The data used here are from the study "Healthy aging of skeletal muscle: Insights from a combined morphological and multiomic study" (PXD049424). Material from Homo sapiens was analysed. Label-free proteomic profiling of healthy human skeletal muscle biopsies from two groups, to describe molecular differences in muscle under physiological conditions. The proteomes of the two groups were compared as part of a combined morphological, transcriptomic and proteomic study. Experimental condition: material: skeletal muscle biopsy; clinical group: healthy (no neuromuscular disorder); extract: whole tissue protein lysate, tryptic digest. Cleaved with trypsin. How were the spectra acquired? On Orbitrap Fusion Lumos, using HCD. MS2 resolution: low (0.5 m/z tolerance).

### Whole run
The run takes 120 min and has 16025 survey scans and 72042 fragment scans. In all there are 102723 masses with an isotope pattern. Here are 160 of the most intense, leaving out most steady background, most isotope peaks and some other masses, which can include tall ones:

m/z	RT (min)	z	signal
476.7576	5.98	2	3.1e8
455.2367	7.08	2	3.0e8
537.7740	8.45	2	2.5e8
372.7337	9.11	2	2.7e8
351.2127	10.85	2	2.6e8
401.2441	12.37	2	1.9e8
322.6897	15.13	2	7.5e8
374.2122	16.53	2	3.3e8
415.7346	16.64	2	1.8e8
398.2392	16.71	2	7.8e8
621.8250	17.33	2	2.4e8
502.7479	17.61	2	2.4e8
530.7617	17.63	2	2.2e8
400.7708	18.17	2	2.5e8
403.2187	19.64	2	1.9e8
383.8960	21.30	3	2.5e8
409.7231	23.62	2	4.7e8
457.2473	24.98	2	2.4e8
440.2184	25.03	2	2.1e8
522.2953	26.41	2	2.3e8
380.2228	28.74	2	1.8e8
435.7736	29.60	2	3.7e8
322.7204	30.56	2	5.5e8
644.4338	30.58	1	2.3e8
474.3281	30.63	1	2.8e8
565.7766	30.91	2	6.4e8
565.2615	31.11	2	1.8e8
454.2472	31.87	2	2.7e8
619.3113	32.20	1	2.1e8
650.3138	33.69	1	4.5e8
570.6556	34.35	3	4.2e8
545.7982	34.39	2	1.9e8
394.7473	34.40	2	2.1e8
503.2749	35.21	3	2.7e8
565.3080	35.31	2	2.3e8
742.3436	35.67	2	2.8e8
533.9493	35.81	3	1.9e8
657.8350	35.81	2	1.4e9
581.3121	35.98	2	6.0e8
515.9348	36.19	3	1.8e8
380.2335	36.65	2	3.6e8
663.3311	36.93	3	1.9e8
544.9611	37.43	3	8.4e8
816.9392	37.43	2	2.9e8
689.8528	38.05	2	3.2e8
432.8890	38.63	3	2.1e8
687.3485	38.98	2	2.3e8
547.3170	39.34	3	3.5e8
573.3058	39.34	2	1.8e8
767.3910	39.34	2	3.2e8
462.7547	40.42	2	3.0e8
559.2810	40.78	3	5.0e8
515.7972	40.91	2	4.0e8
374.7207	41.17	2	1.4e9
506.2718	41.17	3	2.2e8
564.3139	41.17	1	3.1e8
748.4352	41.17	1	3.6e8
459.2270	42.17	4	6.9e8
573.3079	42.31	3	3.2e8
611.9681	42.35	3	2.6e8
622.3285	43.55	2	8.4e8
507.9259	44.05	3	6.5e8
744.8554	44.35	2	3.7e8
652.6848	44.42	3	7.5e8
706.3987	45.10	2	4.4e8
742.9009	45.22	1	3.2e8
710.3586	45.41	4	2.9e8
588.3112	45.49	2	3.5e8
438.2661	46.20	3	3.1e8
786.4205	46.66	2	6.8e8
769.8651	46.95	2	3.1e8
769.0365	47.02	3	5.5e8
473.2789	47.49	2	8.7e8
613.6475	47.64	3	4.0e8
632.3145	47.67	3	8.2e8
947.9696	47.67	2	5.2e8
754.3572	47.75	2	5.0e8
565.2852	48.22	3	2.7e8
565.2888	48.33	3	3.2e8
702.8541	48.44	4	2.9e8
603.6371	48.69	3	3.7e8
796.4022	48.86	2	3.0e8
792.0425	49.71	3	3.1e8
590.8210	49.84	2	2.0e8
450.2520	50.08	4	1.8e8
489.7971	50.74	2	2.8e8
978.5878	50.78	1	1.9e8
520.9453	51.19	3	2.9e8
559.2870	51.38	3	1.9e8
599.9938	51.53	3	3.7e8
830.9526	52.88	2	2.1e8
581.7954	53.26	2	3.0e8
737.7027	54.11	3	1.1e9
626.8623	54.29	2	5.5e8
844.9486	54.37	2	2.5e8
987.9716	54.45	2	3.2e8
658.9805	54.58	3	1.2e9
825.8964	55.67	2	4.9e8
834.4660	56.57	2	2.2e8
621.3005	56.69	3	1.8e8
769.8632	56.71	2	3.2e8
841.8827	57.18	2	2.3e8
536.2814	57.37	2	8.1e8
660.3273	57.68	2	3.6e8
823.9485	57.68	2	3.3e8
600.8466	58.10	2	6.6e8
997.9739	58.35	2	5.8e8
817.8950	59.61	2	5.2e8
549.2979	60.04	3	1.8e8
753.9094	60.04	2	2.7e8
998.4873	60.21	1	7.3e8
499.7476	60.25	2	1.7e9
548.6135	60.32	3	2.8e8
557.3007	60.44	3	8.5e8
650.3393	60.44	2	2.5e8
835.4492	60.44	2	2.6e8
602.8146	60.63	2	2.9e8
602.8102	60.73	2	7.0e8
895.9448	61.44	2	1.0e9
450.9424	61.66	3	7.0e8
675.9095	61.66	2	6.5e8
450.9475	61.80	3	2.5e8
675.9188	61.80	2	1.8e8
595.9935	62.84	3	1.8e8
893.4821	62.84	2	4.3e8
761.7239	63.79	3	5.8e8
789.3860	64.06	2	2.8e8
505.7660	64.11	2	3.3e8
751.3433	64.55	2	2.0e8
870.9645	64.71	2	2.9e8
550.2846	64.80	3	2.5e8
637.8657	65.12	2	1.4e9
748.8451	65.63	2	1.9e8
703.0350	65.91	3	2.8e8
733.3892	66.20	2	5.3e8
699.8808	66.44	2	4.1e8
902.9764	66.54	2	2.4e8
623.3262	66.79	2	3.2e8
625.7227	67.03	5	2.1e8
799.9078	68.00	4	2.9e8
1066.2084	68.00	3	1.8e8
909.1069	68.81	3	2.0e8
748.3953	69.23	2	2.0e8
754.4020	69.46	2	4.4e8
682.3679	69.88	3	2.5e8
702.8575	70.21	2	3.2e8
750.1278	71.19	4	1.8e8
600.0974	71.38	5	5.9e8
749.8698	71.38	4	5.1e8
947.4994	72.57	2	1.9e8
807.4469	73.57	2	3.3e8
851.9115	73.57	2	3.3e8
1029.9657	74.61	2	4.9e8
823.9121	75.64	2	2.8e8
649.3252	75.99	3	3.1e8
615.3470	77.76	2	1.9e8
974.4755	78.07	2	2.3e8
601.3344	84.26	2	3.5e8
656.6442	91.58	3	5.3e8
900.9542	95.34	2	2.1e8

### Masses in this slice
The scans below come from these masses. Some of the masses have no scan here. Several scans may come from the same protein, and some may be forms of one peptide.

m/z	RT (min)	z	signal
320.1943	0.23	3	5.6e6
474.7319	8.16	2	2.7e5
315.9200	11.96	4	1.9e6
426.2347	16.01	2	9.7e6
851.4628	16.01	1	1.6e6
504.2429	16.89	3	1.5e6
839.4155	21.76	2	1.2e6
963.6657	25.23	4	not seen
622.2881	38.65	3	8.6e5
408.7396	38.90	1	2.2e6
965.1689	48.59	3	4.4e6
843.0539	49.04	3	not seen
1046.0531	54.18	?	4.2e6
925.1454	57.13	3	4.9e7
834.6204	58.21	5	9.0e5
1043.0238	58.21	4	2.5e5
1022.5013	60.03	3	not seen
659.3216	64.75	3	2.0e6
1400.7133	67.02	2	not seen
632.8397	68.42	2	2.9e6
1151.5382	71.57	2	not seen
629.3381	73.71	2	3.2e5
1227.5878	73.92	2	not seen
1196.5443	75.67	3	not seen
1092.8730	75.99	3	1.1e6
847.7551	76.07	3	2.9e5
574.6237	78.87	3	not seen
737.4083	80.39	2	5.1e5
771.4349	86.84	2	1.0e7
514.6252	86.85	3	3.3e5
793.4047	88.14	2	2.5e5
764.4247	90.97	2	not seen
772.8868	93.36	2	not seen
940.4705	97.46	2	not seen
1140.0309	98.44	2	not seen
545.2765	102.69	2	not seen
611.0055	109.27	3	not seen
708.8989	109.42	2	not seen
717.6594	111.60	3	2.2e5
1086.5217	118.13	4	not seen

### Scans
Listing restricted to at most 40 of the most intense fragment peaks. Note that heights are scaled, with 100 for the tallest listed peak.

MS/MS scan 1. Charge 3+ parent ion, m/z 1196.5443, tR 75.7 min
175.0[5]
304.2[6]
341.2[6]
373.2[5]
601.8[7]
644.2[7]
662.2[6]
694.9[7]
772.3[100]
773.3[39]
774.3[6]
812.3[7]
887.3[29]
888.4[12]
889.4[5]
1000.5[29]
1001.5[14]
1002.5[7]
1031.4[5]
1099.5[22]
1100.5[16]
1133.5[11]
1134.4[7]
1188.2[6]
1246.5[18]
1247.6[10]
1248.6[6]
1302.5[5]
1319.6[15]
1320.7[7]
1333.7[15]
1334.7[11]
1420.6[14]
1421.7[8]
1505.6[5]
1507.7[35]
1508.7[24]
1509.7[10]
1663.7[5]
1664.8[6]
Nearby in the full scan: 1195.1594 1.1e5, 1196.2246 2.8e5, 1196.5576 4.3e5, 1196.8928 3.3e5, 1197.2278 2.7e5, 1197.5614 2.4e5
Best candidate: NPDKEDLGTYSVSVSDTDGVSSSFVLDPEELER as its M+1 isotope
Estimated probability: 0.20
Close rivals: N(deam)PDKEDLGTYSVSVSDTDGVSSSFVLDPEELER [0.15]
Annotation for the first candidate: [(175.0, "y1+"), (304.2, "y2+"), (772.3, "y6+"), (773.3, "y6+ isotope"), (812.3, "b7+"), (887.3, "y7+"), (888.4, "y7+ isotope"), (1000.5, "y8+"), (1001.5, "y8+ isotope"), (1031.4, "b20-H2O++"), (1099.5, "y9+"), (1100.5, "y9+ isotope"), (1133.5, "b10+"), (1246.5, "y10+"), (1247.6, "y10+ isotope"), (1302.5, "b12-NH3+"), (1319.6, "b12+"), (1320.7, "b12+ isotope"), (1333.7, "y11+"), (1334.7, "y11+ isotope"), (1420.6, "y12+"), (1421.7, "y12+ isotope"), (1505.6, "b14+"), (1507.7, "y13+"), (1508.7, "y13+ isotope"), (1663.7, "y15+"), (1664.8, "y15+ isotope")]

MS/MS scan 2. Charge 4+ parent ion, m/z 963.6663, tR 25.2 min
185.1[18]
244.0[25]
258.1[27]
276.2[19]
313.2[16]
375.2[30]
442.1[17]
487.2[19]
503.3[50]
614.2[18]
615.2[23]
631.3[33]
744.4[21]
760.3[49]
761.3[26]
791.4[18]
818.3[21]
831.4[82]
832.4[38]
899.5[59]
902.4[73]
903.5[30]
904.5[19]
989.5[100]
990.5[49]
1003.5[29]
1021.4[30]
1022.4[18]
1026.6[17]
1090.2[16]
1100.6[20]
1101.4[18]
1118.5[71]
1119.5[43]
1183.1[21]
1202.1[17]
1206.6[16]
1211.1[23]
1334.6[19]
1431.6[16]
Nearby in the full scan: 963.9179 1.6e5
Best candidate: ETPWHGQGQGQDQDQDQDQGQGPSQESAAEQGAVEK as its M+1 isotope
Estimated probability: 0.85
Annotation: [(258.1, "y2-H2O+"), (276.2, "y2+"), (375.2, "y3+"), (503.3, "y5+"), (614.2, "y6-NH3+"), (631.3, "y6+"), (744.4, "y15++"), (760.3, "y7+"), (761.3, "y7+ isotope"), (818.3, "b7-H2O+"), (831.4, "y8+"), (832.4, "y8+ isotope"), (902.4, "y9+"), (903.5, "y9+ isotope"), (989.5, "y10+"), (990.5, "y10+ isotope"), (1021.4, "b9+"), (1090.2, "b19++"), (1100.6, "y11-H2O+"), (1118.5, "y11+ or b20++"), (1206.6, "b11+"), (1211.1, "b22++"), (1431.6, "b13-H2O+ or b26++")]

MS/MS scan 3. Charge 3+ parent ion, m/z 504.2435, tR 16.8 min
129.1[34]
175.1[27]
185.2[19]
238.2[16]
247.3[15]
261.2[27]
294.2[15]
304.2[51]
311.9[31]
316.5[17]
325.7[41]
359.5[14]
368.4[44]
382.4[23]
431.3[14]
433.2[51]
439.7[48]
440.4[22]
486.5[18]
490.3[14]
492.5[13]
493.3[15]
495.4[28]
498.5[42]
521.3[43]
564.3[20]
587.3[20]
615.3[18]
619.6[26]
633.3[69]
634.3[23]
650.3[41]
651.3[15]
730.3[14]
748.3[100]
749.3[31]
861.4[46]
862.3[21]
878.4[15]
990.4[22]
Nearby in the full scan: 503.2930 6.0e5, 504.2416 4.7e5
Best candidate: VGGC(cam)FLNLMPQM(ox)K
Estimated probability: 0.50
Close rivals: DKPYVC(cam)DIC(cam)GKR [0.10]; VGGC(cam)FLNLM(ox)PQMK [0.05]
Annotation for the first candidate: [(129.1, "a2+ or y1-H2O+"), (261.2, "b5++"), (294.2, "y2+"), (325.7, "y5++"), (382.4, "y6++"), (431.3, "b8++"), (498.5, "precursor-H2O+++"), (521.3, "b5+"), (633.3, "y5-NH3+"), (650.3, "y5+"), (651.3, "y5+ isotope"), (730.3, "b7-H2O+"), (748.3, "b7+"), (749.3, "b7+ isotope"), (861.4, "b8+"), (862.3, "b8+ isotope"), (990.4, "y8+")]

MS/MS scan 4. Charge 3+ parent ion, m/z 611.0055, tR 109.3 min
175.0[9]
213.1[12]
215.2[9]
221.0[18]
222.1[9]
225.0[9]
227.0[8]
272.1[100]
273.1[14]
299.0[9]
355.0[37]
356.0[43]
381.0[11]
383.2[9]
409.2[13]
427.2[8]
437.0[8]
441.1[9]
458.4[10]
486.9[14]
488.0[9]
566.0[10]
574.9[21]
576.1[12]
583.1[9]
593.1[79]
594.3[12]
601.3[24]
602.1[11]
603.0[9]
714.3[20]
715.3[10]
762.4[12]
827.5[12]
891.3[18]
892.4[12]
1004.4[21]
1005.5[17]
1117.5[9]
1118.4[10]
Best candidate: (fo)-FKVPDFELLLLTDPR
Estimated probability: 0.85
Annotation: [(175.0, "y1+"), (272.1, "y2+"), (601.3, "y5+"), (602.1, "y5+ isotope"), (714.3, "y6+"), (715.3, "y6+ isotope"), (762.4, "b6+"), (827.5, "y7+"), (891.3, "b7+"), (892.4, "b7+ isotope"), (1004.4, "b8+"), (1005.5, "b8+ isotope"), (1117.5, "b9+")]

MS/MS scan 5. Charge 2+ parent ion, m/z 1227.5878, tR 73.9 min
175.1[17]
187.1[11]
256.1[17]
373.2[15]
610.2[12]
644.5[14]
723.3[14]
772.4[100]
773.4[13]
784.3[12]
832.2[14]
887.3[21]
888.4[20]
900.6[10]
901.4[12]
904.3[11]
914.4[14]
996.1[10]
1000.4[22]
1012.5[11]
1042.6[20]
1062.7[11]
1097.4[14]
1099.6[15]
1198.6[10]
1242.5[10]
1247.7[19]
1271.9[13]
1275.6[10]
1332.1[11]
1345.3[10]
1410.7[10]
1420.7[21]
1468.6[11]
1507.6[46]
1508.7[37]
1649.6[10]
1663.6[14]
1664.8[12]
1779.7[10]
Best candidate: SVSVSDTDGVSSSFVLDPEELER
Estimated probability: 0.90
Annotation: [(175.1, "y1+"), (187.1, "b2+"), (256.1, "b3-H2O+"), (373.2, "b4+"), (772.4, "y6+"), (887.3, "y7+"), (1000.4, "y8+"), (1099.6, "y9+"), (1420.7, "y12+"), (1507.6, "y13+"), (1508.7, "y13+ isotope"), (1779.7, "b18+")]

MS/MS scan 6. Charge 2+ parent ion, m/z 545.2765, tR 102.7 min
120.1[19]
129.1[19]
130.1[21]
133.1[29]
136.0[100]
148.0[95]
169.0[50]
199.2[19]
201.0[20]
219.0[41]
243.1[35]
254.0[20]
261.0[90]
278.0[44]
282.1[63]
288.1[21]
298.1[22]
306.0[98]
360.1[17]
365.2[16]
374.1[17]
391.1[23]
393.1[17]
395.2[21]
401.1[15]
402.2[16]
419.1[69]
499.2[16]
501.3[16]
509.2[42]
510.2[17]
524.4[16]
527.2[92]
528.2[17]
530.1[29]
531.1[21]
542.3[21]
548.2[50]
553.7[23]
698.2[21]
Best candidate: (fo)-NYLEPAILE
Estimated probability: 0.70
Annotation: [(136.0, "immonium Y"), (148.0, "y1+"), (261.0, "y2+"), (278.0, "a2+"), (288.1, "b2-H2O+"), (306.0, "b2+"), (374.1, "y3+"), (391.1, "a3+"), (401.1, "b3-H2O+"), (402.2, "b3-NH3+"), (419.1, "b3+"), (530.1, "b4-H2O+"), (542.3, "y5+"), (548.2, "b4+"), (698.2, "b6-H2O+")]

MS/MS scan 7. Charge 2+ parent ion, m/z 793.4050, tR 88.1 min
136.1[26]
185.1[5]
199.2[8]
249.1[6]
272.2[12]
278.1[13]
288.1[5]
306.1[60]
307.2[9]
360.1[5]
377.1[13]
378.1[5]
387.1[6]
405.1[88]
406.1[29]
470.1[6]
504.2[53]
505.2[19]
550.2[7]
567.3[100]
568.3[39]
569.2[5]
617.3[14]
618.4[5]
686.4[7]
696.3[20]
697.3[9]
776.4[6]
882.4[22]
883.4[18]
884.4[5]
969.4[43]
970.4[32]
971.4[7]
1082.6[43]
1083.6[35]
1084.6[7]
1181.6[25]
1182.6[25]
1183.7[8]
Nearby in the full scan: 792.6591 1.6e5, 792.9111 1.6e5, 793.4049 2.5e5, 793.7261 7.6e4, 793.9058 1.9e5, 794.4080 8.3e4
Best candidate: (fo)-NYVVLSWEPPTPR
Estimated probability: 0.85
Annotation: [(136.1, "immonium Y"), (272.2, "y2+"), (278.1, "a2+"), (288.1, "b2-H2O+"), (306.1, "b2+"), (377.1, "a3+"), (387.1, "b3-H2O+"), (405.1, "b3+"), (406.1, "b3+ isotope"), (470.1, "y4+"), (504.2, "b4+"), (505.2, "b4+ isotope"), (550.2, "y5-NH3+"), (567.3, "y5+"), (568.3, "y5+ isotope"), (617.3, "b5+"), (618.4, "b5+ isotope"), (686.4, "b6-H2O+"), (696.3, "y6+"), (697.3, "y6+ isotope"), (882.4, "y7+"), (969.4, "y8+"), (970.4, "y8+ isotope"), (1082.6, "y9+"), (1083.6, "y9+ isotope"), (1181.6, "y10+")]

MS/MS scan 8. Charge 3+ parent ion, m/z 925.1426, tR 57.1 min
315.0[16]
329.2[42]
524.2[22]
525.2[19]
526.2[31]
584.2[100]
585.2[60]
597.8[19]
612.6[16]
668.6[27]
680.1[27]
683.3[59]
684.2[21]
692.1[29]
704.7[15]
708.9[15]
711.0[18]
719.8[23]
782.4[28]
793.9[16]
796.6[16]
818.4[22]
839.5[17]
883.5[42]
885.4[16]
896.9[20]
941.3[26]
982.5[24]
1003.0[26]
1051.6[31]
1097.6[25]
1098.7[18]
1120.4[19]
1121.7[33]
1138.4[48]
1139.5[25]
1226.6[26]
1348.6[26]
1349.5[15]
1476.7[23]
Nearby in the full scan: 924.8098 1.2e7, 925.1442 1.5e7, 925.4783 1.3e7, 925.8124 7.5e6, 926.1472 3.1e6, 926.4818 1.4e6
Best candidate: HGLSEPSEITSPIQAQ(deam)DVTVVPSAPGR
Estimated probability: 0.60
Close rivals: HGLSEPSEITSPIQAQDVTVVPSAPGR as its M+1 isotope [0.30]
The 1 Da shift has two readings: isotope or deamidation.
Annotation for the first candidate: [(329.2, "y3+"), (524.2, "b5+"), (526.2, "b10++"), (584.2, "y6+"), (683.3, "y7+"), (684.2, "y7+ isotope"), (782.4, "y8+"), (818.4, "y16++"), (883.5, "y9+"), (896.9, "b17++"), (982.5, "y10+"), (1051.6, "b10+"), (1097.6, "y11+"), (1098.7, "y11+ isotope"), (1120.4, "b11-H2O+"), (1138.4, "b11+"), (1139.5, "b11+ isotope"), (1226.6, "y12+"), (1348.6, "b13+"), (1349.5, "b13+ isotope"), (1476.7, "b14+")]

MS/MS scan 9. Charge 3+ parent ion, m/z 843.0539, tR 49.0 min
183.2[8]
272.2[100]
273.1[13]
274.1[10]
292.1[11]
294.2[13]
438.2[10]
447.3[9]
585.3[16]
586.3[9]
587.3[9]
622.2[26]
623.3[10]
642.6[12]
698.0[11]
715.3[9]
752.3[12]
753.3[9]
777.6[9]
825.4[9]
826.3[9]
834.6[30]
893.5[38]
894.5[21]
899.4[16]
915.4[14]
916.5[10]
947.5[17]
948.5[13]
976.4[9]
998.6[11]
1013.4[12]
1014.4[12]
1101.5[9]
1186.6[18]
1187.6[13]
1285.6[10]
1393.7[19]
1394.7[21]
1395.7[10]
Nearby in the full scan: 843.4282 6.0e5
Best candidate: unidentified

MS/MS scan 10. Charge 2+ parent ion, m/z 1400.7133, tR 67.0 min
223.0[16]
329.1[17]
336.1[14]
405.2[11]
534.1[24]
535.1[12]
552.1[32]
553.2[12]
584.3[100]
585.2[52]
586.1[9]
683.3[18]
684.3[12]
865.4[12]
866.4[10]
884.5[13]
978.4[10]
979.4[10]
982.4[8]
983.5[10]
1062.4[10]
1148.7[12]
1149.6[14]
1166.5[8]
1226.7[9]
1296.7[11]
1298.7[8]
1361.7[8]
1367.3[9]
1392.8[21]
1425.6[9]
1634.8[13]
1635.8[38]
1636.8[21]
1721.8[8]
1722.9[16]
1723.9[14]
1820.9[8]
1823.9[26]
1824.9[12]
Best candidate: (fo)-HGLSEPSEITSPIQAQDVTVVPSAPGR
Estimated probability: 0.40
Annotation: [(223.0, "b2+"), (329.1, "y3+"), (336.1, "b3+"), (405.2, "b4-H2O+"), (534.1, "b5-H2O+"), (552.1, "b5+"), (553.2, "b5+ isotope"), (584.3, "y6+"), (585.2, "y6+ isotope"), (683.3, "y7+"), (865.4, "b8+"), (978.4, "b9+"), (982.4, "y10+"), (1062.4, "b10-NH3+"), (1166.5, "b11+"), (1296.7, "y13+"), (1634.8, "y16+"), (1721.8, "y17+")]

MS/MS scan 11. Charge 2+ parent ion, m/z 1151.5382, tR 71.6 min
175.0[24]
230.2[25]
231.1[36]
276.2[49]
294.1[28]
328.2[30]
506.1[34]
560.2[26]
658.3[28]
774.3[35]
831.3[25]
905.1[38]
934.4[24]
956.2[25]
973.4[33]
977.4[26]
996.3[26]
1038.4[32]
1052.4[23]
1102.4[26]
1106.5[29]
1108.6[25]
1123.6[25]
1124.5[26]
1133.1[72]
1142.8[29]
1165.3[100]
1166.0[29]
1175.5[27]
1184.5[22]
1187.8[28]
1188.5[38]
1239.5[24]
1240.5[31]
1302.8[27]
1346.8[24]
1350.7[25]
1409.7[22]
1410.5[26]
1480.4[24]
Best candidate: no confident match

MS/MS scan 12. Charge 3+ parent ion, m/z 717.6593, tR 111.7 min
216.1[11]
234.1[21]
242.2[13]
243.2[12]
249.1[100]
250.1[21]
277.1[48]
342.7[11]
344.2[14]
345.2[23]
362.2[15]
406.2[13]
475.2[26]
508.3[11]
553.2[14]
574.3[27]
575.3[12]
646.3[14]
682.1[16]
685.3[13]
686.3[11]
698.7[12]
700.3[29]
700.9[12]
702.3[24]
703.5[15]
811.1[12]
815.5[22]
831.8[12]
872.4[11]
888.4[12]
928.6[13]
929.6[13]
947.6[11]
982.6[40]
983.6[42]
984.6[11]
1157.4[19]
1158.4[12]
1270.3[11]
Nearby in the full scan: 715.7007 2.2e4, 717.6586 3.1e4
Best candidate: unassigned

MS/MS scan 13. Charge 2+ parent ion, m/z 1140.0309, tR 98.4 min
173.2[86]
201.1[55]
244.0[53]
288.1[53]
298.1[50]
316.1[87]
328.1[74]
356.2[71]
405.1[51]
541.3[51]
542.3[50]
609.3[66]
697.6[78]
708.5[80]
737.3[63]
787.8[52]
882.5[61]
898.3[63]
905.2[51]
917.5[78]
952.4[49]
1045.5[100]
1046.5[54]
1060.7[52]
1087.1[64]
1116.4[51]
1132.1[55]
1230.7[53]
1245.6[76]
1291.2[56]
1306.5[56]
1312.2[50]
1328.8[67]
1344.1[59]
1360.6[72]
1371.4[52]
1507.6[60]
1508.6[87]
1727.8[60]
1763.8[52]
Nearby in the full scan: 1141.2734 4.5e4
Best candidate: SLDLSGQAFDEAFAEFQ(deam)QFK
Estimated probability: 0.35
Close rivals: SLDLSGQAFDEAFAEFQQ(deam)FK [0.30]
Localization is not certain.
Annotation for the first candidate: [(173.2, "a2+"), (201.1, "b2+"), (288.1, "a3+"), (298.1, "b3-H2O+"), (316.1, "b3+"), (882.5, "y15++"), (898.3, "y7+"), (1045.5, "y8+"), (1046.5, "y8+ isotope"), (1116.4, "y9+"), (1245.6, "y10+"), (1360.6, "y11+"), (1507.6, "y12+"), (1763.8, "y15+")]

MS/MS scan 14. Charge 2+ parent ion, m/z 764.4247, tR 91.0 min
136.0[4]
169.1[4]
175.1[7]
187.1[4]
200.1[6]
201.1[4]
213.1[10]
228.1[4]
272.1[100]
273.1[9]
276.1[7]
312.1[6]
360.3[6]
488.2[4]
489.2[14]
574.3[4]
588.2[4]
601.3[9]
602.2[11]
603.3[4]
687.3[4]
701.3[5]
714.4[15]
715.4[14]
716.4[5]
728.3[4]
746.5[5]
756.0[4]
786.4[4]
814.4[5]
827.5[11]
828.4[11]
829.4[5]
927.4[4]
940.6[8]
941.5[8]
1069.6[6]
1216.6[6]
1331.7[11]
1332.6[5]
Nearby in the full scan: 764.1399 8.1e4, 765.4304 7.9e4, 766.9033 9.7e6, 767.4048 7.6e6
Against scan 4, this peptide measures about 303.16 Da lighter. Recurring here: scan 4's y1+, y2+, y5+, y6+ and y7+. Moved by the same mass: scan 4's b7+ to 588.2 (b5+ here), b8+ to 701.3 (b6+ here), b9+ to 814.4 (b7+ here).
Best candidate: VPDFELLLLTDPR
Estimated probability: 0.99
Annotation: [(169.1, "a2+"), (175.1, "y1+"), (272.1, "y2+"), (312.1, "b3+"), (488.2, "y4+"), (588.2, "b5+"), (601.3, "y5+"), (701.3, "b6+"), (714.4, "y6+"), (786.4, "a7+"), (814.4, "b7+"), (827.5, "y7+"), (927.4, "b8+"), (940.6, "y8+"), (1069.6, "y9+"), (1216.6, "y10+"), (1331.7, "y11+"), (1332.6, "y11+ isotope")]

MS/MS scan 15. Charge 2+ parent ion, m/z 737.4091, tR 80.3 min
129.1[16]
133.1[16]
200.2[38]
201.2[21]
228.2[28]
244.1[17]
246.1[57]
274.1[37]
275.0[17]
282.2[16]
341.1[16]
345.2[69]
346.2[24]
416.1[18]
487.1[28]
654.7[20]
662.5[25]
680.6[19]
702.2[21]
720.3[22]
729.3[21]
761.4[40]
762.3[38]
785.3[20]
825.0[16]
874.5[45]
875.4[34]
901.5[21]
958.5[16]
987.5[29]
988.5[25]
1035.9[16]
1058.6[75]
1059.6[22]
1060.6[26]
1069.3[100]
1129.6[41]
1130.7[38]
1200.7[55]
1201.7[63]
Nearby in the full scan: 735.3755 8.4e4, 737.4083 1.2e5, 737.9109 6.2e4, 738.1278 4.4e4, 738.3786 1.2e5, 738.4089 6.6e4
Best candidate: C(cam)LAAALIVLTESGR
Estimated probability: 0.99
Annotation: [(133.1, "a1+"), (246.1, "a2+"), (274.1, "b2+"), (345.2, "b3+"), (416.1, "b4+"), (487.1, "b5+"), (662.5, "y6+"), (729.3, "precursor-NH3++"), (761.4, "y7+"), (874.5, "y8+"), (987.5, "y9+"), (1058.6, "y10+"), (1059.6, "y10+ isotope"), (1129.6, "y11+"), (1200.7, "y12+")]

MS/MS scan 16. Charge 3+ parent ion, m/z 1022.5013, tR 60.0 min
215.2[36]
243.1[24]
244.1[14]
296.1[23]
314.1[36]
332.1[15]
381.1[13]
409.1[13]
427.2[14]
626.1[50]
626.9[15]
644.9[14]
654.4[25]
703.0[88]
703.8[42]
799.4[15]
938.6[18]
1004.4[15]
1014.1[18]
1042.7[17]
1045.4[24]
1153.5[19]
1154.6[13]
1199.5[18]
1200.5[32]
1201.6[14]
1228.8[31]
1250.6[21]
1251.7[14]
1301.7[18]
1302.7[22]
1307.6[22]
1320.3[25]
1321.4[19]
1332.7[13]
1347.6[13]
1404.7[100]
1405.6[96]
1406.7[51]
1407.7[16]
Best candidate: EIAIYQDDLEGDAQVPGPPTGVHASEISR as its M+1 isotope
Estimated probability: 0.85
Annotation: [(215.2, "a2+"), (243.1, "b2+"), (296.1, "b3-H2O+ or y5++"), (314.1, "b3+"), (332.1, "y6++"), (409.1, "b4-H2O+"), (427.2, "b4+"), (626.1, "y12++ or y19+++"), (654.4, "y13++"), (703.0, "y14++"), (799.4, "y7+"), (1153.5, "y11+"), (1154.6, "y11+ isotope"), (1250.6, "y12+"), (1251.7, "y12+ isotope"), (1307.6, "y13+"), (1404.7, "y14+"), (1405.6, "y14+ isotope")]

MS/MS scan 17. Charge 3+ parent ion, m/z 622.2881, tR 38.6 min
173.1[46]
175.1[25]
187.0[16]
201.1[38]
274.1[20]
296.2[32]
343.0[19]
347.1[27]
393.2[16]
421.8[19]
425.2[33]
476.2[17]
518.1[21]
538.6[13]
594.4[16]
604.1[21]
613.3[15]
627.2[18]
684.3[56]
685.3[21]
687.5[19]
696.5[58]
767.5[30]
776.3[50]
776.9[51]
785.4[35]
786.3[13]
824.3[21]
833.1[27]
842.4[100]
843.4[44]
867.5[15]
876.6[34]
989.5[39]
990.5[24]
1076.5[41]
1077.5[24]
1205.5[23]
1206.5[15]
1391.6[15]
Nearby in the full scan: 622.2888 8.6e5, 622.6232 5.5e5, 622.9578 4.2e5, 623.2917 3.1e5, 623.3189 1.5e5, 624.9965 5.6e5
Best candidate: LSLC(cam)GEESFGTGSDHIR
Estimated probability: 0.99
Annotation: [(173.1, "a2+"), (175.1, "y1+"), (201.1, "b2+"), (296.2, "b3-H2O+"), (343.0, "y6++"), (393.2, "y7++"), (421.8, "y8++"), (425.2, "y3+"), (518.1, "y14+++"), (538.6, "y10++"), (594.4, "y11-H2O++"), (627.2, "y5+"), (684.3, "y6+"), (685.3, "y6+ isotope"), (687.5, "y13-H2O++"), (696.5, "y13++"), (776.3, "y14++"), (785.4, "y7+"), (786.3, "y7+ isotope"), (833.1, "y15++"), (842.4, "y8+"), (843.4, "y8+ isotope"), (867.5, "y16-H2O++"), (876.6, "y16++"), (989.5, "y9+"), (990.5, "y9+ isotope"), (1076.5, "y10+"), (1077.5, "y10+ isotope"), (1205.5, "y11+"), (1206.5, "y11+ isotope"), (1391.6, "y13+")]

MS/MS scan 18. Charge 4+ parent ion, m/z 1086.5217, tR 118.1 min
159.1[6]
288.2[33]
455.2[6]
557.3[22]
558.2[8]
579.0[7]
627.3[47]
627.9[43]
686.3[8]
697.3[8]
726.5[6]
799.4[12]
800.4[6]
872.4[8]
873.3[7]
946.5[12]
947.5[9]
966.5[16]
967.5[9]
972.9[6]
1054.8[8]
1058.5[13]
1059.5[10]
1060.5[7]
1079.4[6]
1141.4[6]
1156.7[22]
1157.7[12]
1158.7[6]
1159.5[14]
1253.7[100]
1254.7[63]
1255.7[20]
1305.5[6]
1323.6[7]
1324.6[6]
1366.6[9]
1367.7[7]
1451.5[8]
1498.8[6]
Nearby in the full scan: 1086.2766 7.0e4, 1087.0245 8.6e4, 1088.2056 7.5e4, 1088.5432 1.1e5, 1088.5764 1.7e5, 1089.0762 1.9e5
Best candidate: SIGHQWYWTYEYTDYGGLIFNSYMLPPLFLEPGDLR as its M+1 isotope
Estimated probability: 0.80
Close rivals: SIGHQWYWTYEYTDYGGLIFN(deam)SYMLPPLFLEPGDLR [0.05]
The 1 Da shift has two readings: isotope or deamidation.
Annotation for the first candidate: [(159.1, "immonium W"), (288.2, "y2+"), (557.3, "y5+"), (558.2, "y5+ isotope"), (579.0, "y10++"), (627.3, "y11++"), (686.3, "y6+"), (726.5, "b11++"), (799.4, "y7+"), (800.4, "y7+ isotope"), (872.4, "b7+"), (946.5, "y8+"), (947.5, "y8+ isotope"), (1058.5, "b8+"), (1059.5, "b8+ isotope"), (1141.4, "b9-H2O+"), (1156.7, "y10+"), (1157.7, "y10+ isotope"), (1159.5, "b9+"), (1253.7, "y11+"), (1254.7, "y11+ isotope"), (1366.6, "y12+"), (1367.7, "y12+ isotope"), (1451.5, "b11+")]

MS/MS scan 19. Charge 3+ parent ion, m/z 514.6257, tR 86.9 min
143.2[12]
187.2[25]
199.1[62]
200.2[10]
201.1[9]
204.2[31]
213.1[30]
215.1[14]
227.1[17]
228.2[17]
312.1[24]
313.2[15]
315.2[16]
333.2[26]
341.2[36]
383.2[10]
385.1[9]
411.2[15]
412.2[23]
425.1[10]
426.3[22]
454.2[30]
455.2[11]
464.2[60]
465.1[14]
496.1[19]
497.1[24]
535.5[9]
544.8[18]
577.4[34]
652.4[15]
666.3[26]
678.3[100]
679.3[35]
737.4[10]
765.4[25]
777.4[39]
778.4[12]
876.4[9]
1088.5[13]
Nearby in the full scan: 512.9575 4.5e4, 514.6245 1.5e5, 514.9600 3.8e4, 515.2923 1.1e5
Best candidate: LIGGLPDVVTIMEGK
Estimated probability: 0.99
Annotation: [(187.2, "y2-NH3+"), (199.1, "a2+"), (204.2, "y2+"), (227.1, "b2+"), (315.2, "y3-H2O+"), (333.2, "y3+"), (341.2, "b4+"), (383.2, "b8++"), (426.3, "a5+"), (454.2, "b5+"), (455.2, "b5+ isotope"), (464.2, "y4+"), (465.1, "y4+ isotope"), (496.1, "y9++"), (544.8, "y10++"), (577.4, "y5+"), (666.3, "b7+"), (678.3, "y6+"), (679.3, "y6+ isotope"), (765.4, "b8+"), (777.4, "y7+"), (778.4, "y7+ isotope"), (876.4, "y8+"), (1088.5, "y10+")]

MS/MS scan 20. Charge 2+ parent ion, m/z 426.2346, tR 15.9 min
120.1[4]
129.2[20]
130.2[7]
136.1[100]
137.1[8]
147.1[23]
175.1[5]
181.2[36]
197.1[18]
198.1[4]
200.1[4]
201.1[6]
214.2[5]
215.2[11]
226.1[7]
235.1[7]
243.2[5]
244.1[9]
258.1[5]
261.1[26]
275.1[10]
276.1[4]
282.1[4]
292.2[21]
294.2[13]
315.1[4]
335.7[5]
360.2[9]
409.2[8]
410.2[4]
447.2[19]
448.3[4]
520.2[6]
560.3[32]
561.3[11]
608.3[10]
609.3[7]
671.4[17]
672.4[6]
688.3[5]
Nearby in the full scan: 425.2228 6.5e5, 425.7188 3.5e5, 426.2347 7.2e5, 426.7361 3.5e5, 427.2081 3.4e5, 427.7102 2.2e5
Best candidate: YQISVNK
Estimated probability: 0.98
Annotation: [(129.2, "y1-H2O+"), (147.1, "y1+"), (215.2, "y4-H2O++"), (243.2, "y2-H2O+"), (244.1, "y2-NH3+"), (261.1, "y2+"), (275.1, "b2-NH3+"), (292.2, "b2+"), (360.2, "y3+"), (447.2, "y4+"), (448.3, "y4+ isotope"), (560.3, "y5+"), (561.3, "y5+ isotope"), (671.4, "y6-NH3+"), (672.4, "y6-NH3+ isotope")]

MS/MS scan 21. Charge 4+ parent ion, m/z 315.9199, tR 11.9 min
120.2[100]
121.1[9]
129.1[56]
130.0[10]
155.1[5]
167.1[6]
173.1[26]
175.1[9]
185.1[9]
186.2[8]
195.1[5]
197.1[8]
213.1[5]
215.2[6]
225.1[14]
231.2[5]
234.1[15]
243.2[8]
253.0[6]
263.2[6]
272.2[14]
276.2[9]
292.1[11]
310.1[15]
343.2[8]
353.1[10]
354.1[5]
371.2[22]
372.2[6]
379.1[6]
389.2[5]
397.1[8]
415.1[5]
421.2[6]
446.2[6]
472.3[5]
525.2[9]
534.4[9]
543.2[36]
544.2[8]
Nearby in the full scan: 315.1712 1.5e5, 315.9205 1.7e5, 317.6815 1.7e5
Best candidate: FKIETVGDHSK
Estimated probability: 0.99
Annotation: [(120.2, "immonium F"), (129.1, "y1-H2O+"), (234.1, "y2+"), (272.2, "y5++"), (276.2, "b2+"), (310.1, "b5++"), (353.1, "y3-H2O+"), (371.2, "y3+"), (372.2, "y3+ isotope"), (389.2, "b3+"), (543.2, "y5+"), (544.2, "y5+ isotope")]

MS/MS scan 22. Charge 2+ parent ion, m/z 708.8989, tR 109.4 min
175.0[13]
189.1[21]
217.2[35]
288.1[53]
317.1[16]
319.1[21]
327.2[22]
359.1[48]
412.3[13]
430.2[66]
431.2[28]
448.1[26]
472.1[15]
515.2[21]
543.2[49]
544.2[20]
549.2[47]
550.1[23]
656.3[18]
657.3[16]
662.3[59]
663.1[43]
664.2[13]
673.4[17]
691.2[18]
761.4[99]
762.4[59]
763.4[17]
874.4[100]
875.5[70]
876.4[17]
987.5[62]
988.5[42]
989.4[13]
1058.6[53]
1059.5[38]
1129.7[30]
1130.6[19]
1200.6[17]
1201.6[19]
Against scan 15, this peptide measures about 57.02 Da lighter. Shared peaks include that scan's y6+, y7+, y8+, y9+, y10+, y11+ and y12+. Moved by the same mass: that scan's b2+ to 217.2, b3+ to 288.1, b4+ to 359.1, b5+ to 430.2.
Best candidate: CLAAALIVLTESGR
Estimated probability: 0.99
Annotation: [(175.0, "y1+"), (189.1, "a2+"), (217.2, "b2+"), (288.1, "b3+"), (319.1, "y3+"), (359.1, "b4+"), (412.3, "b5-H2O+"), (430.2, "b5+"), (448.1, "y4+"), (515.2, "a6+"), (543.2, "b6+"), (544.2, "b6+ isotope"), (549.2, "y5+"), (550.1, "y5+ isotope"), (656.3, "b7+"), (662.3, "y6+"), (761.4, "y7+"), (762.4, "y7+ isotope"), (874.4, "y8+"), (875.5, "y8+ isotope"), (987.5, "y9+"), (988.5, "y9+ isotope"), (1058.6, "y10+"), (1059.5, "y10+ isotope"), (1129.7, "y11+"), (1130.6, "y11+ isotope"), (1200.6, "y12+")]

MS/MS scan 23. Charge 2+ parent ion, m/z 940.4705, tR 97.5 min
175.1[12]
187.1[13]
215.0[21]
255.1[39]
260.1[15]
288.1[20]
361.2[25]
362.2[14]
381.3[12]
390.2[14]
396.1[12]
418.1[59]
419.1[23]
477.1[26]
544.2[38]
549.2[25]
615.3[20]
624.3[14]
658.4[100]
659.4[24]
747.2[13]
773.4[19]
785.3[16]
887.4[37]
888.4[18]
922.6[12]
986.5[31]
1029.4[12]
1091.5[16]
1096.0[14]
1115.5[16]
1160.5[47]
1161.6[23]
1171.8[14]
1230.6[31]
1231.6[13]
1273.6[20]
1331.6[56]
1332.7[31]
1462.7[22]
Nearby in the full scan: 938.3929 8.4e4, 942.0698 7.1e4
Best candidate: (fo)-ILYMTDEVNDPSLTIK
Estimated probability: 0.85
Annotation: [(255.1, "b2+"), (260.1, "y2+"), (361.2, "y3+"), (390.2, "a3+"), (418.1, "b3+"), (419.1, "b3+ isotope"), (549.2, "b4+"), (658.4, "y6+"), (659.4, "y6+ isotope"), (747.2, "b6-H2O+"), (773.4, "y7+"), (887.4, "y8+"), (888.4, "y8+ isotope"), (986.5, "y9+"), (1115.5, "y10+"), (1230.6, "y11+"), (1231.6, "y11+ isotope"), (1331.6, "y12+"), (1332.7, "y12+ isotope"), (1462.7, "y13+")]

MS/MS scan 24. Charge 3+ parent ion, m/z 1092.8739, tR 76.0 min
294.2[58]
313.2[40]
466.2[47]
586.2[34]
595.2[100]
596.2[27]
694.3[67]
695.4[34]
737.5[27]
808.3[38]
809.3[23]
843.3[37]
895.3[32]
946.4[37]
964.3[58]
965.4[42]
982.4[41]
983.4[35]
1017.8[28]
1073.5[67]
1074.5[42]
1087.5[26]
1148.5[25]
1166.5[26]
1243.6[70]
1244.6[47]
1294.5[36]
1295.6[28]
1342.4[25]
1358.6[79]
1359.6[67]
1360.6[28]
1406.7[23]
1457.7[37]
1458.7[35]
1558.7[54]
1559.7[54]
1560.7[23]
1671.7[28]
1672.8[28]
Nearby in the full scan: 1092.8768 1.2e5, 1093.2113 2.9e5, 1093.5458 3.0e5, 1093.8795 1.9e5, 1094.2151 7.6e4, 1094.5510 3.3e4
Best candidate: (fo)-NWHEVNSSPSKPTILTVDGLTEGSLYEFK
Estimated probability: 0.85
Annotation: [(294.2, "y2+"), (466.2, "b3+"), (586.2, "y4+"), (595.2, "b4+"), (596.2, "b4+ isotope"), (694.3, "b5+"), (695.4, "b5+ isotope"), (808.3, "b6+"), (809.3, "b6+ isotope"), (843.3, "y7+"), (895.3, "b7+"), (964.3, "b8-H2O+"), (965.4, "b8-H2O+ isotope"), (982.4, "b8+"), (1017.8, "b18++"), (1073.5, "y9+"), (1074.5, "y9+ isotope"), (1148.5, "b10-H2O+ or y21++"), (1166.5, "b10+"), (1243.6, "y11+"), (1244.6, "y11+ isotope"), (1294.5, "b11+"), (1295.6, "b11+ isotope"), (1358.6, "y12+"), (1359.6, "y12+ isotope"), (1406.7, "y26++"), (1457.7, "y13+"), (1458.7, "y13+ isotope"), (1558.7, "y14+"), (1559.7, "y14+ isotope"), (1671.7, "y15+"), (1672.8, "y15+ isotope")]

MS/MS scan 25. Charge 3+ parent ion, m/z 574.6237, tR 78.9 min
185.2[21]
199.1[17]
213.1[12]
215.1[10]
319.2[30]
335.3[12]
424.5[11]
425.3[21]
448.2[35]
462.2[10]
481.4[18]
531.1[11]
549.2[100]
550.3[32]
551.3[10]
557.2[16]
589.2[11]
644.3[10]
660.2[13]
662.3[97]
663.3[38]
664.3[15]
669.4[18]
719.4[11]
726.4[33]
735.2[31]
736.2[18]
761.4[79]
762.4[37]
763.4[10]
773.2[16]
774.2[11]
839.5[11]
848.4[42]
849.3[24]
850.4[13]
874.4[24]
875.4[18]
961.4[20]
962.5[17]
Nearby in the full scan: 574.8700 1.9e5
Against scan 15, this peptide measures about 248.05 Da heavier. Recurring here: that scan's y6+, y7+ and y8+. Moved by the same mass: that scan's b5+ to 735.2.
Best candidate: C(gsh)LAAALIVLTESGR
Estimated probability: 0.85
Annotation: [(319.2, "y3+"), (448.2, "y4+"), (481.4, "b7++"), (531.1, "y5-H2O+ or b8++"), (549.2, "y5+"), (550.3, "y5+ isotope"), (644.3, "y6-H2O+"), (662.3, "y6+"), (663.3, "y6+ isotope"), (735.2, "b5+"), (736.2, "b5+ isotope"), (761.4, "y7+"), (762.4, "y7+ isotope"), (848.4, "b6+"), (849.3, "b6+ isotope"), (874.4, "y8+"), (961.4, "b7+")]

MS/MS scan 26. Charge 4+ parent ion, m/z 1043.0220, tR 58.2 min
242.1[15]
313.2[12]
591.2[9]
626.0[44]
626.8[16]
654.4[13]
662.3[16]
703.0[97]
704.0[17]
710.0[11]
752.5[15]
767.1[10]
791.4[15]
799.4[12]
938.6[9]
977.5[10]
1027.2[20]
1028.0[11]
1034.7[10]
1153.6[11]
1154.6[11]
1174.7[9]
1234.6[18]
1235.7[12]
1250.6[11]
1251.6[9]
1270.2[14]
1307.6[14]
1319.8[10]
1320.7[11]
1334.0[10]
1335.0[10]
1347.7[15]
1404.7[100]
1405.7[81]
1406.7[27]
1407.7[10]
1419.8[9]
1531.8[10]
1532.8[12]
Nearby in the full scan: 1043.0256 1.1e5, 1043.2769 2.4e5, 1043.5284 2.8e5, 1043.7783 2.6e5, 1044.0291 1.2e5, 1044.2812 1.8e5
Best candidate: LQAVHLEGEKEIAIYQDDLEGDAQVPGPPTGVHASEISR
Estimated probability: 0.90
Annotation: [(242.1, "b2+"), (313.2, "b3+"), (591.2, "y5+"), (626.0, "y19+++ or y12++"), (654.4, "y13++"), (662.3, "y6+ or b6+"), (703.0, "y14++"), (710.0, "b13++"), (752.5, "y15++"), (791.4, "b7+"), (799.4, "y7+"), (977.5, "b9+"), (1027.2, "b18++"), (1153.6, "y11+"), (1234.6, "b11+"), (1235.7, "b11+ isotope"), (1250.6, "y12+"), (1251.6, "y12+ isotope"), (1307.6, "y13+"), (1319.8, "y25++"), (1334.0, "b24++"), (1347.7, "b12+"), (1404.7, "y14+"), (1405.7, "y14+ isotope"), (1531.8, "b14+"), (1532.8, "y29++")]

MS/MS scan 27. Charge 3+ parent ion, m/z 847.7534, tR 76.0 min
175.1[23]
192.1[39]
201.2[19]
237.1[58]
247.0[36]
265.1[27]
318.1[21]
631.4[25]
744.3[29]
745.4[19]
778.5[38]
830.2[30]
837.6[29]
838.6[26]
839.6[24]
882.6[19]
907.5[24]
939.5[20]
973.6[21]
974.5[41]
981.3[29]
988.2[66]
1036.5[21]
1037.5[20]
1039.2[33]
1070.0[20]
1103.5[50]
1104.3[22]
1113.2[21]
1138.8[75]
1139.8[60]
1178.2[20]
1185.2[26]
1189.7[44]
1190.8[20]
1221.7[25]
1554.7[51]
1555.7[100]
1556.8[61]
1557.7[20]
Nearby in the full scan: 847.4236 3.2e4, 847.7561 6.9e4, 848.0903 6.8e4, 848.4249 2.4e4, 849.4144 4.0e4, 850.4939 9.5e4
Best candidate: YTAEEALAHPFFQQ(deam)YLVEEVR
Estimated probability: 0.80
Close rivals: YTAEEALAHPFFQ(deam)QYLVEEVR [0.05]
Localization is not certain.
Annotation for the first candidate: [(175.1, "y1+"), (237.1, "a2+"), (247.0, "b2-H2O+"), (265.1, "b2+"), (318.1, "b3-H2O+"), (631.4, "y5+"), (744.3, "y6+ or b13-H2O++"), (778.5, "y12++"), (882.6, "y14++"), (907.5, "y7+"), (974.5, "y16++"), (1036.5, "y8+"), (1039.2, "y17++"), (1070.0, "b18++"), (1103.5, "y18++"), (1138.8, "y19++"), (1189.7, "y20++"), (1555.7, "y12+"), (1556.8, "y12+ isotope")]

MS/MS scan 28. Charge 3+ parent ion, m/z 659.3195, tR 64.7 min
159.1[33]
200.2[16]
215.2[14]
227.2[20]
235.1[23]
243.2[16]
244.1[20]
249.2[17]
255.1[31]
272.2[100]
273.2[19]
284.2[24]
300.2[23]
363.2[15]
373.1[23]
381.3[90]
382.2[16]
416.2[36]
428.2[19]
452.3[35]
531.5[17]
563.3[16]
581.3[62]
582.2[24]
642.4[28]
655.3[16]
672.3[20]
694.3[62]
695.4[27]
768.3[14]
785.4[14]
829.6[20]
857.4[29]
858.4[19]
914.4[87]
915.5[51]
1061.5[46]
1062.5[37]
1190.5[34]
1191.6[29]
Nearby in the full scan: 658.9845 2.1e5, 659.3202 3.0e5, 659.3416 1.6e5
Best candidate: WIQDEIEFGYIEAPHK as its M+1 isotope
Estimated probability: 0.30
Close rivals: WIQ(deam)DEIEFGYIEAPHK [0.05]
The 1 Da shift has two readings: isotope or deamidation.
Annotation for the first candidate: [(159.1, "immonium W"), (272.2, "a2+"), (284.2, "y2+"), (300.2, "b2+"), (363.2, "y3-H2O+"), (381.3, "y3+"), (382.2, "y3+ isotope"), (428.2, "b3+"), (452.3, "y4+"), (531.5, "y9++ or b8++"), (563.3, "y5-H2O+"), (581.3, "y5+"), (582.2, "y5+ isotope"), (655.3, "b5-NH3+"), (672.3, "b5+"), (694.3, "y6+"), (695.4, "y6+ isotope"), (768.3, "b6-NH3+"), (785.4, "b6+"), (829.6, "y14-H2O++"), (857.4, "y7+"), (858.4, "y7+ isotope"), (914.4, "y8+ or b7+"), (1061.5, "y9+ or b8+"), (1190.5, "y10+"), (1191.6, "y10+ isotope")]

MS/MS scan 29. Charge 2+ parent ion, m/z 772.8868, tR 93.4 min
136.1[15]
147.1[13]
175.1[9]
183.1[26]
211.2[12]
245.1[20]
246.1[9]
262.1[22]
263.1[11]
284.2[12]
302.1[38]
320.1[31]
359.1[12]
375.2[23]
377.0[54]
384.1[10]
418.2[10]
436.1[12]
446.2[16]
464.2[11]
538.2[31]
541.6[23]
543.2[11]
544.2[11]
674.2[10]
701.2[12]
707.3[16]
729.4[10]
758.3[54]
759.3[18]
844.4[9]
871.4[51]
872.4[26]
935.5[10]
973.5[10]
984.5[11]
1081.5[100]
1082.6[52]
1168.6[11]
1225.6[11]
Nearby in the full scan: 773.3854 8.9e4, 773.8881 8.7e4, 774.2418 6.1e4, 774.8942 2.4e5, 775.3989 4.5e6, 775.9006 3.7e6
Best candidate: (fo)-FSGGSPILGYYLDK
Estimated probability: 0.85
Annotation: [(136.1, "immonium Y"), (147.1, "y1+"), (245.1, "b2-H2O+ or y2-NH3+"), (262.1, "y2+"), (263.1, "b2+"), (302.1, "b3-H2O+"), (320.1, "b3+"), (359.1, "b4-H2O+"), (375.2, "y3+"), (377.0, "b4+"), (436.1, "a5+"), (446.2, "b5-H2O+"), (464.2, "b5+"), (538.2, "y4+"), (541.6, "y9++"), (543.2, "b6-H2O+"), (674.2, "b7+"), (701.2, "y5+"), (758.3, "y6+"), (759.3, "y6+ isotope"), (844.4, "b9+"), (871.4, "y7+"), (872.4, "y7+ isotope"), (984.5, "y8+"), (1081.5, "y9+"), (1082.6, "y9+ isotope"), (1168.6, "y10+"), (1225.6, "y11+")]

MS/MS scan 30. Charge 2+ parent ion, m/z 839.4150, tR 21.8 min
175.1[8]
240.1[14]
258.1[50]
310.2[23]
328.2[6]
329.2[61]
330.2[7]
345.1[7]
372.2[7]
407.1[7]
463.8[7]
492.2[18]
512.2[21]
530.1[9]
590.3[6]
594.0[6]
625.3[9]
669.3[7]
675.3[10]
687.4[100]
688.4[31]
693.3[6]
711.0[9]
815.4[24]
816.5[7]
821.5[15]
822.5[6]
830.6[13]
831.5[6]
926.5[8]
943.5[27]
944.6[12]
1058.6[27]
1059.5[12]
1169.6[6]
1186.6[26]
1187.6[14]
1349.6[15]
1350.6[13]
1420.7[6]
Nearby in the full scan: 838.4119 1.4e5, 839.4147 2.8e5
Best candidate: (fo)-TQAYQDQKPGTSGLR
Estimated probability: 0.90
Annotation: [(175.1, "y1+"), (240.1, "b2-H2O+"), (258.1, "b2+"), (328.2, "y3-NH3+"), (329.2, "b3+"), (345.1, "y3+"), (492.2, "b4+"), (530.1, "y10++"), (590.3, "y6+"), (594.0, "y11++"), (669.3, "y7-H2O+"), (675.3, "y12++"), (687.4, "y7+"), (688.4, "y7+ isotope"), (711.0, "y13++"), (815.4, "y8+"), (816.5, "y8+ isotope"), (830.6, "precursor-H2O++"), (926.5, "y9-NH3+"), (943.5, "y9+"), (944.6, "y9+ isotope"), (1058.6, "y10+"), (1059.5, "y10+ isotope"), (1169.6, "y11-NH3+"), (1186.6, "y11+"), (1187.6, "y11+ isotope"), (1349.6, "y12+"), (1350.6, "y12+ isotope"), (1420.7, "y13+")]

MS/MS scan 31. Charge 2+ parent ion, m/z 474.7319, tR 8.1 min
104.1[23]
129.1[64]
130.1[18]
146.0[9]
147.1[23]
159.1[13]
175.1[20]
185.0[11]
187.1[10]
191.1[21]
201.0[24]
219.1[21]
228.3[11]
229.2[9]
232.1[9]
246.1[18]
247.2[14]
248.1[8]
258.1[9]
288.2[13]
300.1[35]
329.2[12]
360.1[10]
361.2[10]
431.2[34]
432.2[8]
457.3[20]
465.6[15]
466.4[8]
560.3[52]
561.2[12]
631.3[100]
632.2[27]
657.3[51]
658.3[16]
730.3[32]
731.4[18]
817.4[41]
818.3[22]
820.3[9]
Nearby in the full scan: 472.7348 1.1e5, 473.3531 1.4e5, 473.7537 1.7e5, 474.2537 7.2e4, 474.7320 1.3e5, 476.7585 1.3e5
Best candidate: MSVAEAQGR
Estimated probability: 0.99
Annotation: [(175.1, "y1+"), (191.1, "a2+"), (201.0, "b2-H2O+"), (219.1, "b2+"), (232.1, "y2+"), (300.1, "b3-H2O+"), (360.1, "y3+"), (431.2, "y4+"), (432.2, "y4+ isotope"), (465.6, "precursor-H2O++"), (560.3, "y5+"), (561.2, "y5+ isotope"), (631.3, "y6+"), (632.2, "y6+ isotope"), (730.3, "y7+"), (731.4, "y7+ isotope"), (817.4, "y8+"), (818.3, "y8+ isotope")]

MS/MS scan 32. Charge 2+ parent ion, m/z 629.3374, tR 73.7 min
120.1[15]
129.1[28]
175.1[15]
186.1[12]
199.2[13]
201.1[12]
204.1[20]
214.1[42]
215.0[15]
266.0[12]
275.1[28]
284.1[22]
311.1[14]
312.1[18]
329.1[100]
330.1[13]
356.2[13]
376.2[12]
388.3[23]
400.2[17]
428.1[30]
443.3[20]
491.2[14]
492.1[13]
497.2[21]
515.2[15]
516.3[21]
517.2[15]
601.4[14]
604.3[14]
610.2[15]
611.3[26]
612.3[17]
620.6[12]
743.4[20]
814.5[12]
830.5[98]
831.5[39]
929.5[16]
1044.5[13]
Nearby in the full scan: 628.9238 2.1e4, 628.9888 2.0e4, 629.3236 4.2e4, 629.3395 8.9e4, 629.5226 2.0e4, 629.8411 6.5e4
Best candidate: (fo)-GQDVSILEIAGK
Estimated probability: 0.85
Annotation: [(186.1, "a2+ or y2-H2O+"), (204.1, "y2+"), (214.1, "b2+"), (275.1, "y3+"), (311.1, "b3-H2O+"), (312.1, "b3-NH3+"), (329.1, "b3+"), (388.3, "y4+"), (400.2, "a4+"), (428.1, "b4+"), (497.2, "b5-H2O+"), (515.2, "b5+"), (517.2, "y5+"), (610.2, "b6-H2O+"), (611.3, "b6-NH3+"), (620.6, "precursor-H2O++"), (743.4, "y7+"), (830.5, "y8+"), (831.5, "y8+ isotope"), (929.5, "y9+"), (1044.5, "y10+")]

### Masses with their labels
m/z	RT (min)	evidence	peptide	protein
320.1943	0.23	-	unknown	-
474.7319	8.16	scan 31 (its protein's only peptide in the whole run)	MSVAEAQGR	PRR33 (rests on one peptide)
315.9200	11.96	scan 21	FKIETVGDHSK	MYOM2
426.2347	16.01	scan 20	YQISVNK	FGB
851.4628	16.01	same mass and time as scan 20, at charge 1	YQISVNK	FGB
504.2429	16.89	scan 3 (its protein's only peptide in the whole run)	VGGC(cam)FLNLMPQM(ox)K (uncertain)	ARHGEF7, if the peptide is right (rests on one peptide)
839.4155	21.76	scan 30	(fo)-TQAYQDQKPGTSGLR	PGM1
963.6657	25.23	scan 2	ETPWHGQGQGQDQDQDQDQGQGPSQESAAEQGAVEK as its M+1 isotope	SYPL2
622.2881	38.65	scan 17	LSLC(cam)GEESFGTGSDHIR	PGM1
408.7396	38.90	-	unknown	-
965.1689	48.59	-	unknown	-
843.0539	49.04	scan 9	unknown	-
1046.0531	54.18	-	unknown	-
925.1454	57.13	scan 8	HGLSEPSEITSPIQAQ(deam)DVTVVPSAPGR (uncertain)	MYOM2
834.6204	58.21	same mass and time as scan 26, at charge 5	LQAVHLEGEKEIAIYQDDLEGDAQVPGPPTGVHASEISR	MYOM2
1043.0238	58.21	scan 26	LQAVHLEGEKEIAIYQDDLEGDAQVPGPPTGVHASEISR	MYOM2
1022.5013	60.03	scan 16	EIAIYQDDLEGDAQVPGPPTGVHASEISR as its M+1 isotope	MYOM2
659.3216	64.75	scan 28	WIQDEIEFGYIEAPHK as its M+1 isotope (only a guess)	PADI2, if the peptide is right
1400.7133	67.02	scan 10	(fo)-HGLSEPSEITSPIQAQDVTVVPSAPGR (only a guess)	MYOM2, if the peptide is right
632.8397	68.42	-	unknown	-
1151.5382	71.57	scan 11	unknown	-
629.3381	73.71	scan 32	(fo)-GQDVSILEIAGK	MYOM2
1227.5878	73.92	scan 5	SVSVSDTDGVSSSFVLDPEELER	MYOM2
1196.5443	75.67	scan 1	NPDKEDLGTYSVSVSDTDGVSSSFVLDPEELER as its M+1 isotope (only a guess)	MYOM2, if the peptide is right
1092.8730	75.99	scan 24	(fo)-NWHEVNSSPSKPTILTVDGLTEGSLYEFK	MYOM2
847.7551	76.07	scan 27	YTAEEALAHPFFQQ(deam)YLVEEVR (site uncertain)	PHKG1
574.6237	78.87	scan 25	C(gsh)LAAALIVLTESGR	a variant or close relative of PKM
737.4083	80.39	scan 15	C(cam)LAAALIVLTESGR	a variant or close relative of PKM
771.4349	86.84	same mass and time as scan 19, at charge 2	LIGGLPDVVTIMEGK	MYOM2
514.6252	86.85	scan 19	LIGGLPDVVTIMEGK	MYOM2
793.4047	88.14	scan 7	(fo)-NYVVLSWEPPTPR	MYOM2
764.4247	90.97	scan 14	VPDFELLLLTDPR	MYOZ2
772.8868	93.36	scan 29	(fo)-FSGGSPILGYYLDK	MYOM2
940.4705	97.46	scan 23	(fo)-ILYMTDEVNDPSLTIK	MT-CO2
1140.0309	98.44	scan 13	SLDLSGQAFDEAFAEFQ(deam)QFK (only a guess)	MYOM2, if the peptide is right
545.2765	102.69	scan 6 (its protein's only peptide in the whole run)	(fo)-NYLEPAILE (uncertain)	ATP2A2, if the peptide is right (rests on one peptide)
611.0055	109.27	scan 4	(fo)-FKVPDFELLLLTDPR	MYOZ2
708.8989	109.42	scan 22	CLAAALIVLTESGR	a variant or close relative of PKM
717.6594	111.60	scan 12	unknown	-
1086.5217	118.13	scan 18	SIGHQWYWTYEYTDYGGLIFNSYMLPPLFLEPGDLR as its M+1 isotope (uncertain)	MT-CO2

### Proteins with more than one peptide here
- Scans 4 and 14: 2 peptides of Myozenin-2 (MYOZ2, Q9NPC6). These scans cover residues 204-218 of its 264 residues.
- Scans 5, 7, 8, 16, 19, 21, 24, 26, 29 and 32: 10 peptides of Myomesin-2 (MYOM2, P54296). These scans cover residues 486-537, 591-617, 736-749, 756-784, 956-966, 981-1003, 1207-1218 and 1346-1360 of its 1465 residues. Scans 1, 10 and 13 may belong here too.
- Scans 17 and 30: 2 peptides of Phosphoglucomutase-1 (PGM1, P36871). These scans cover residues 9-23 and 371-387 of its 562 residues.
- Scans 18 and 23: 2 peptides of Cytochrome c oxidase subunit 2 (MT-CO2, P00403). These scans cover residues 83-134 of its 227 residues.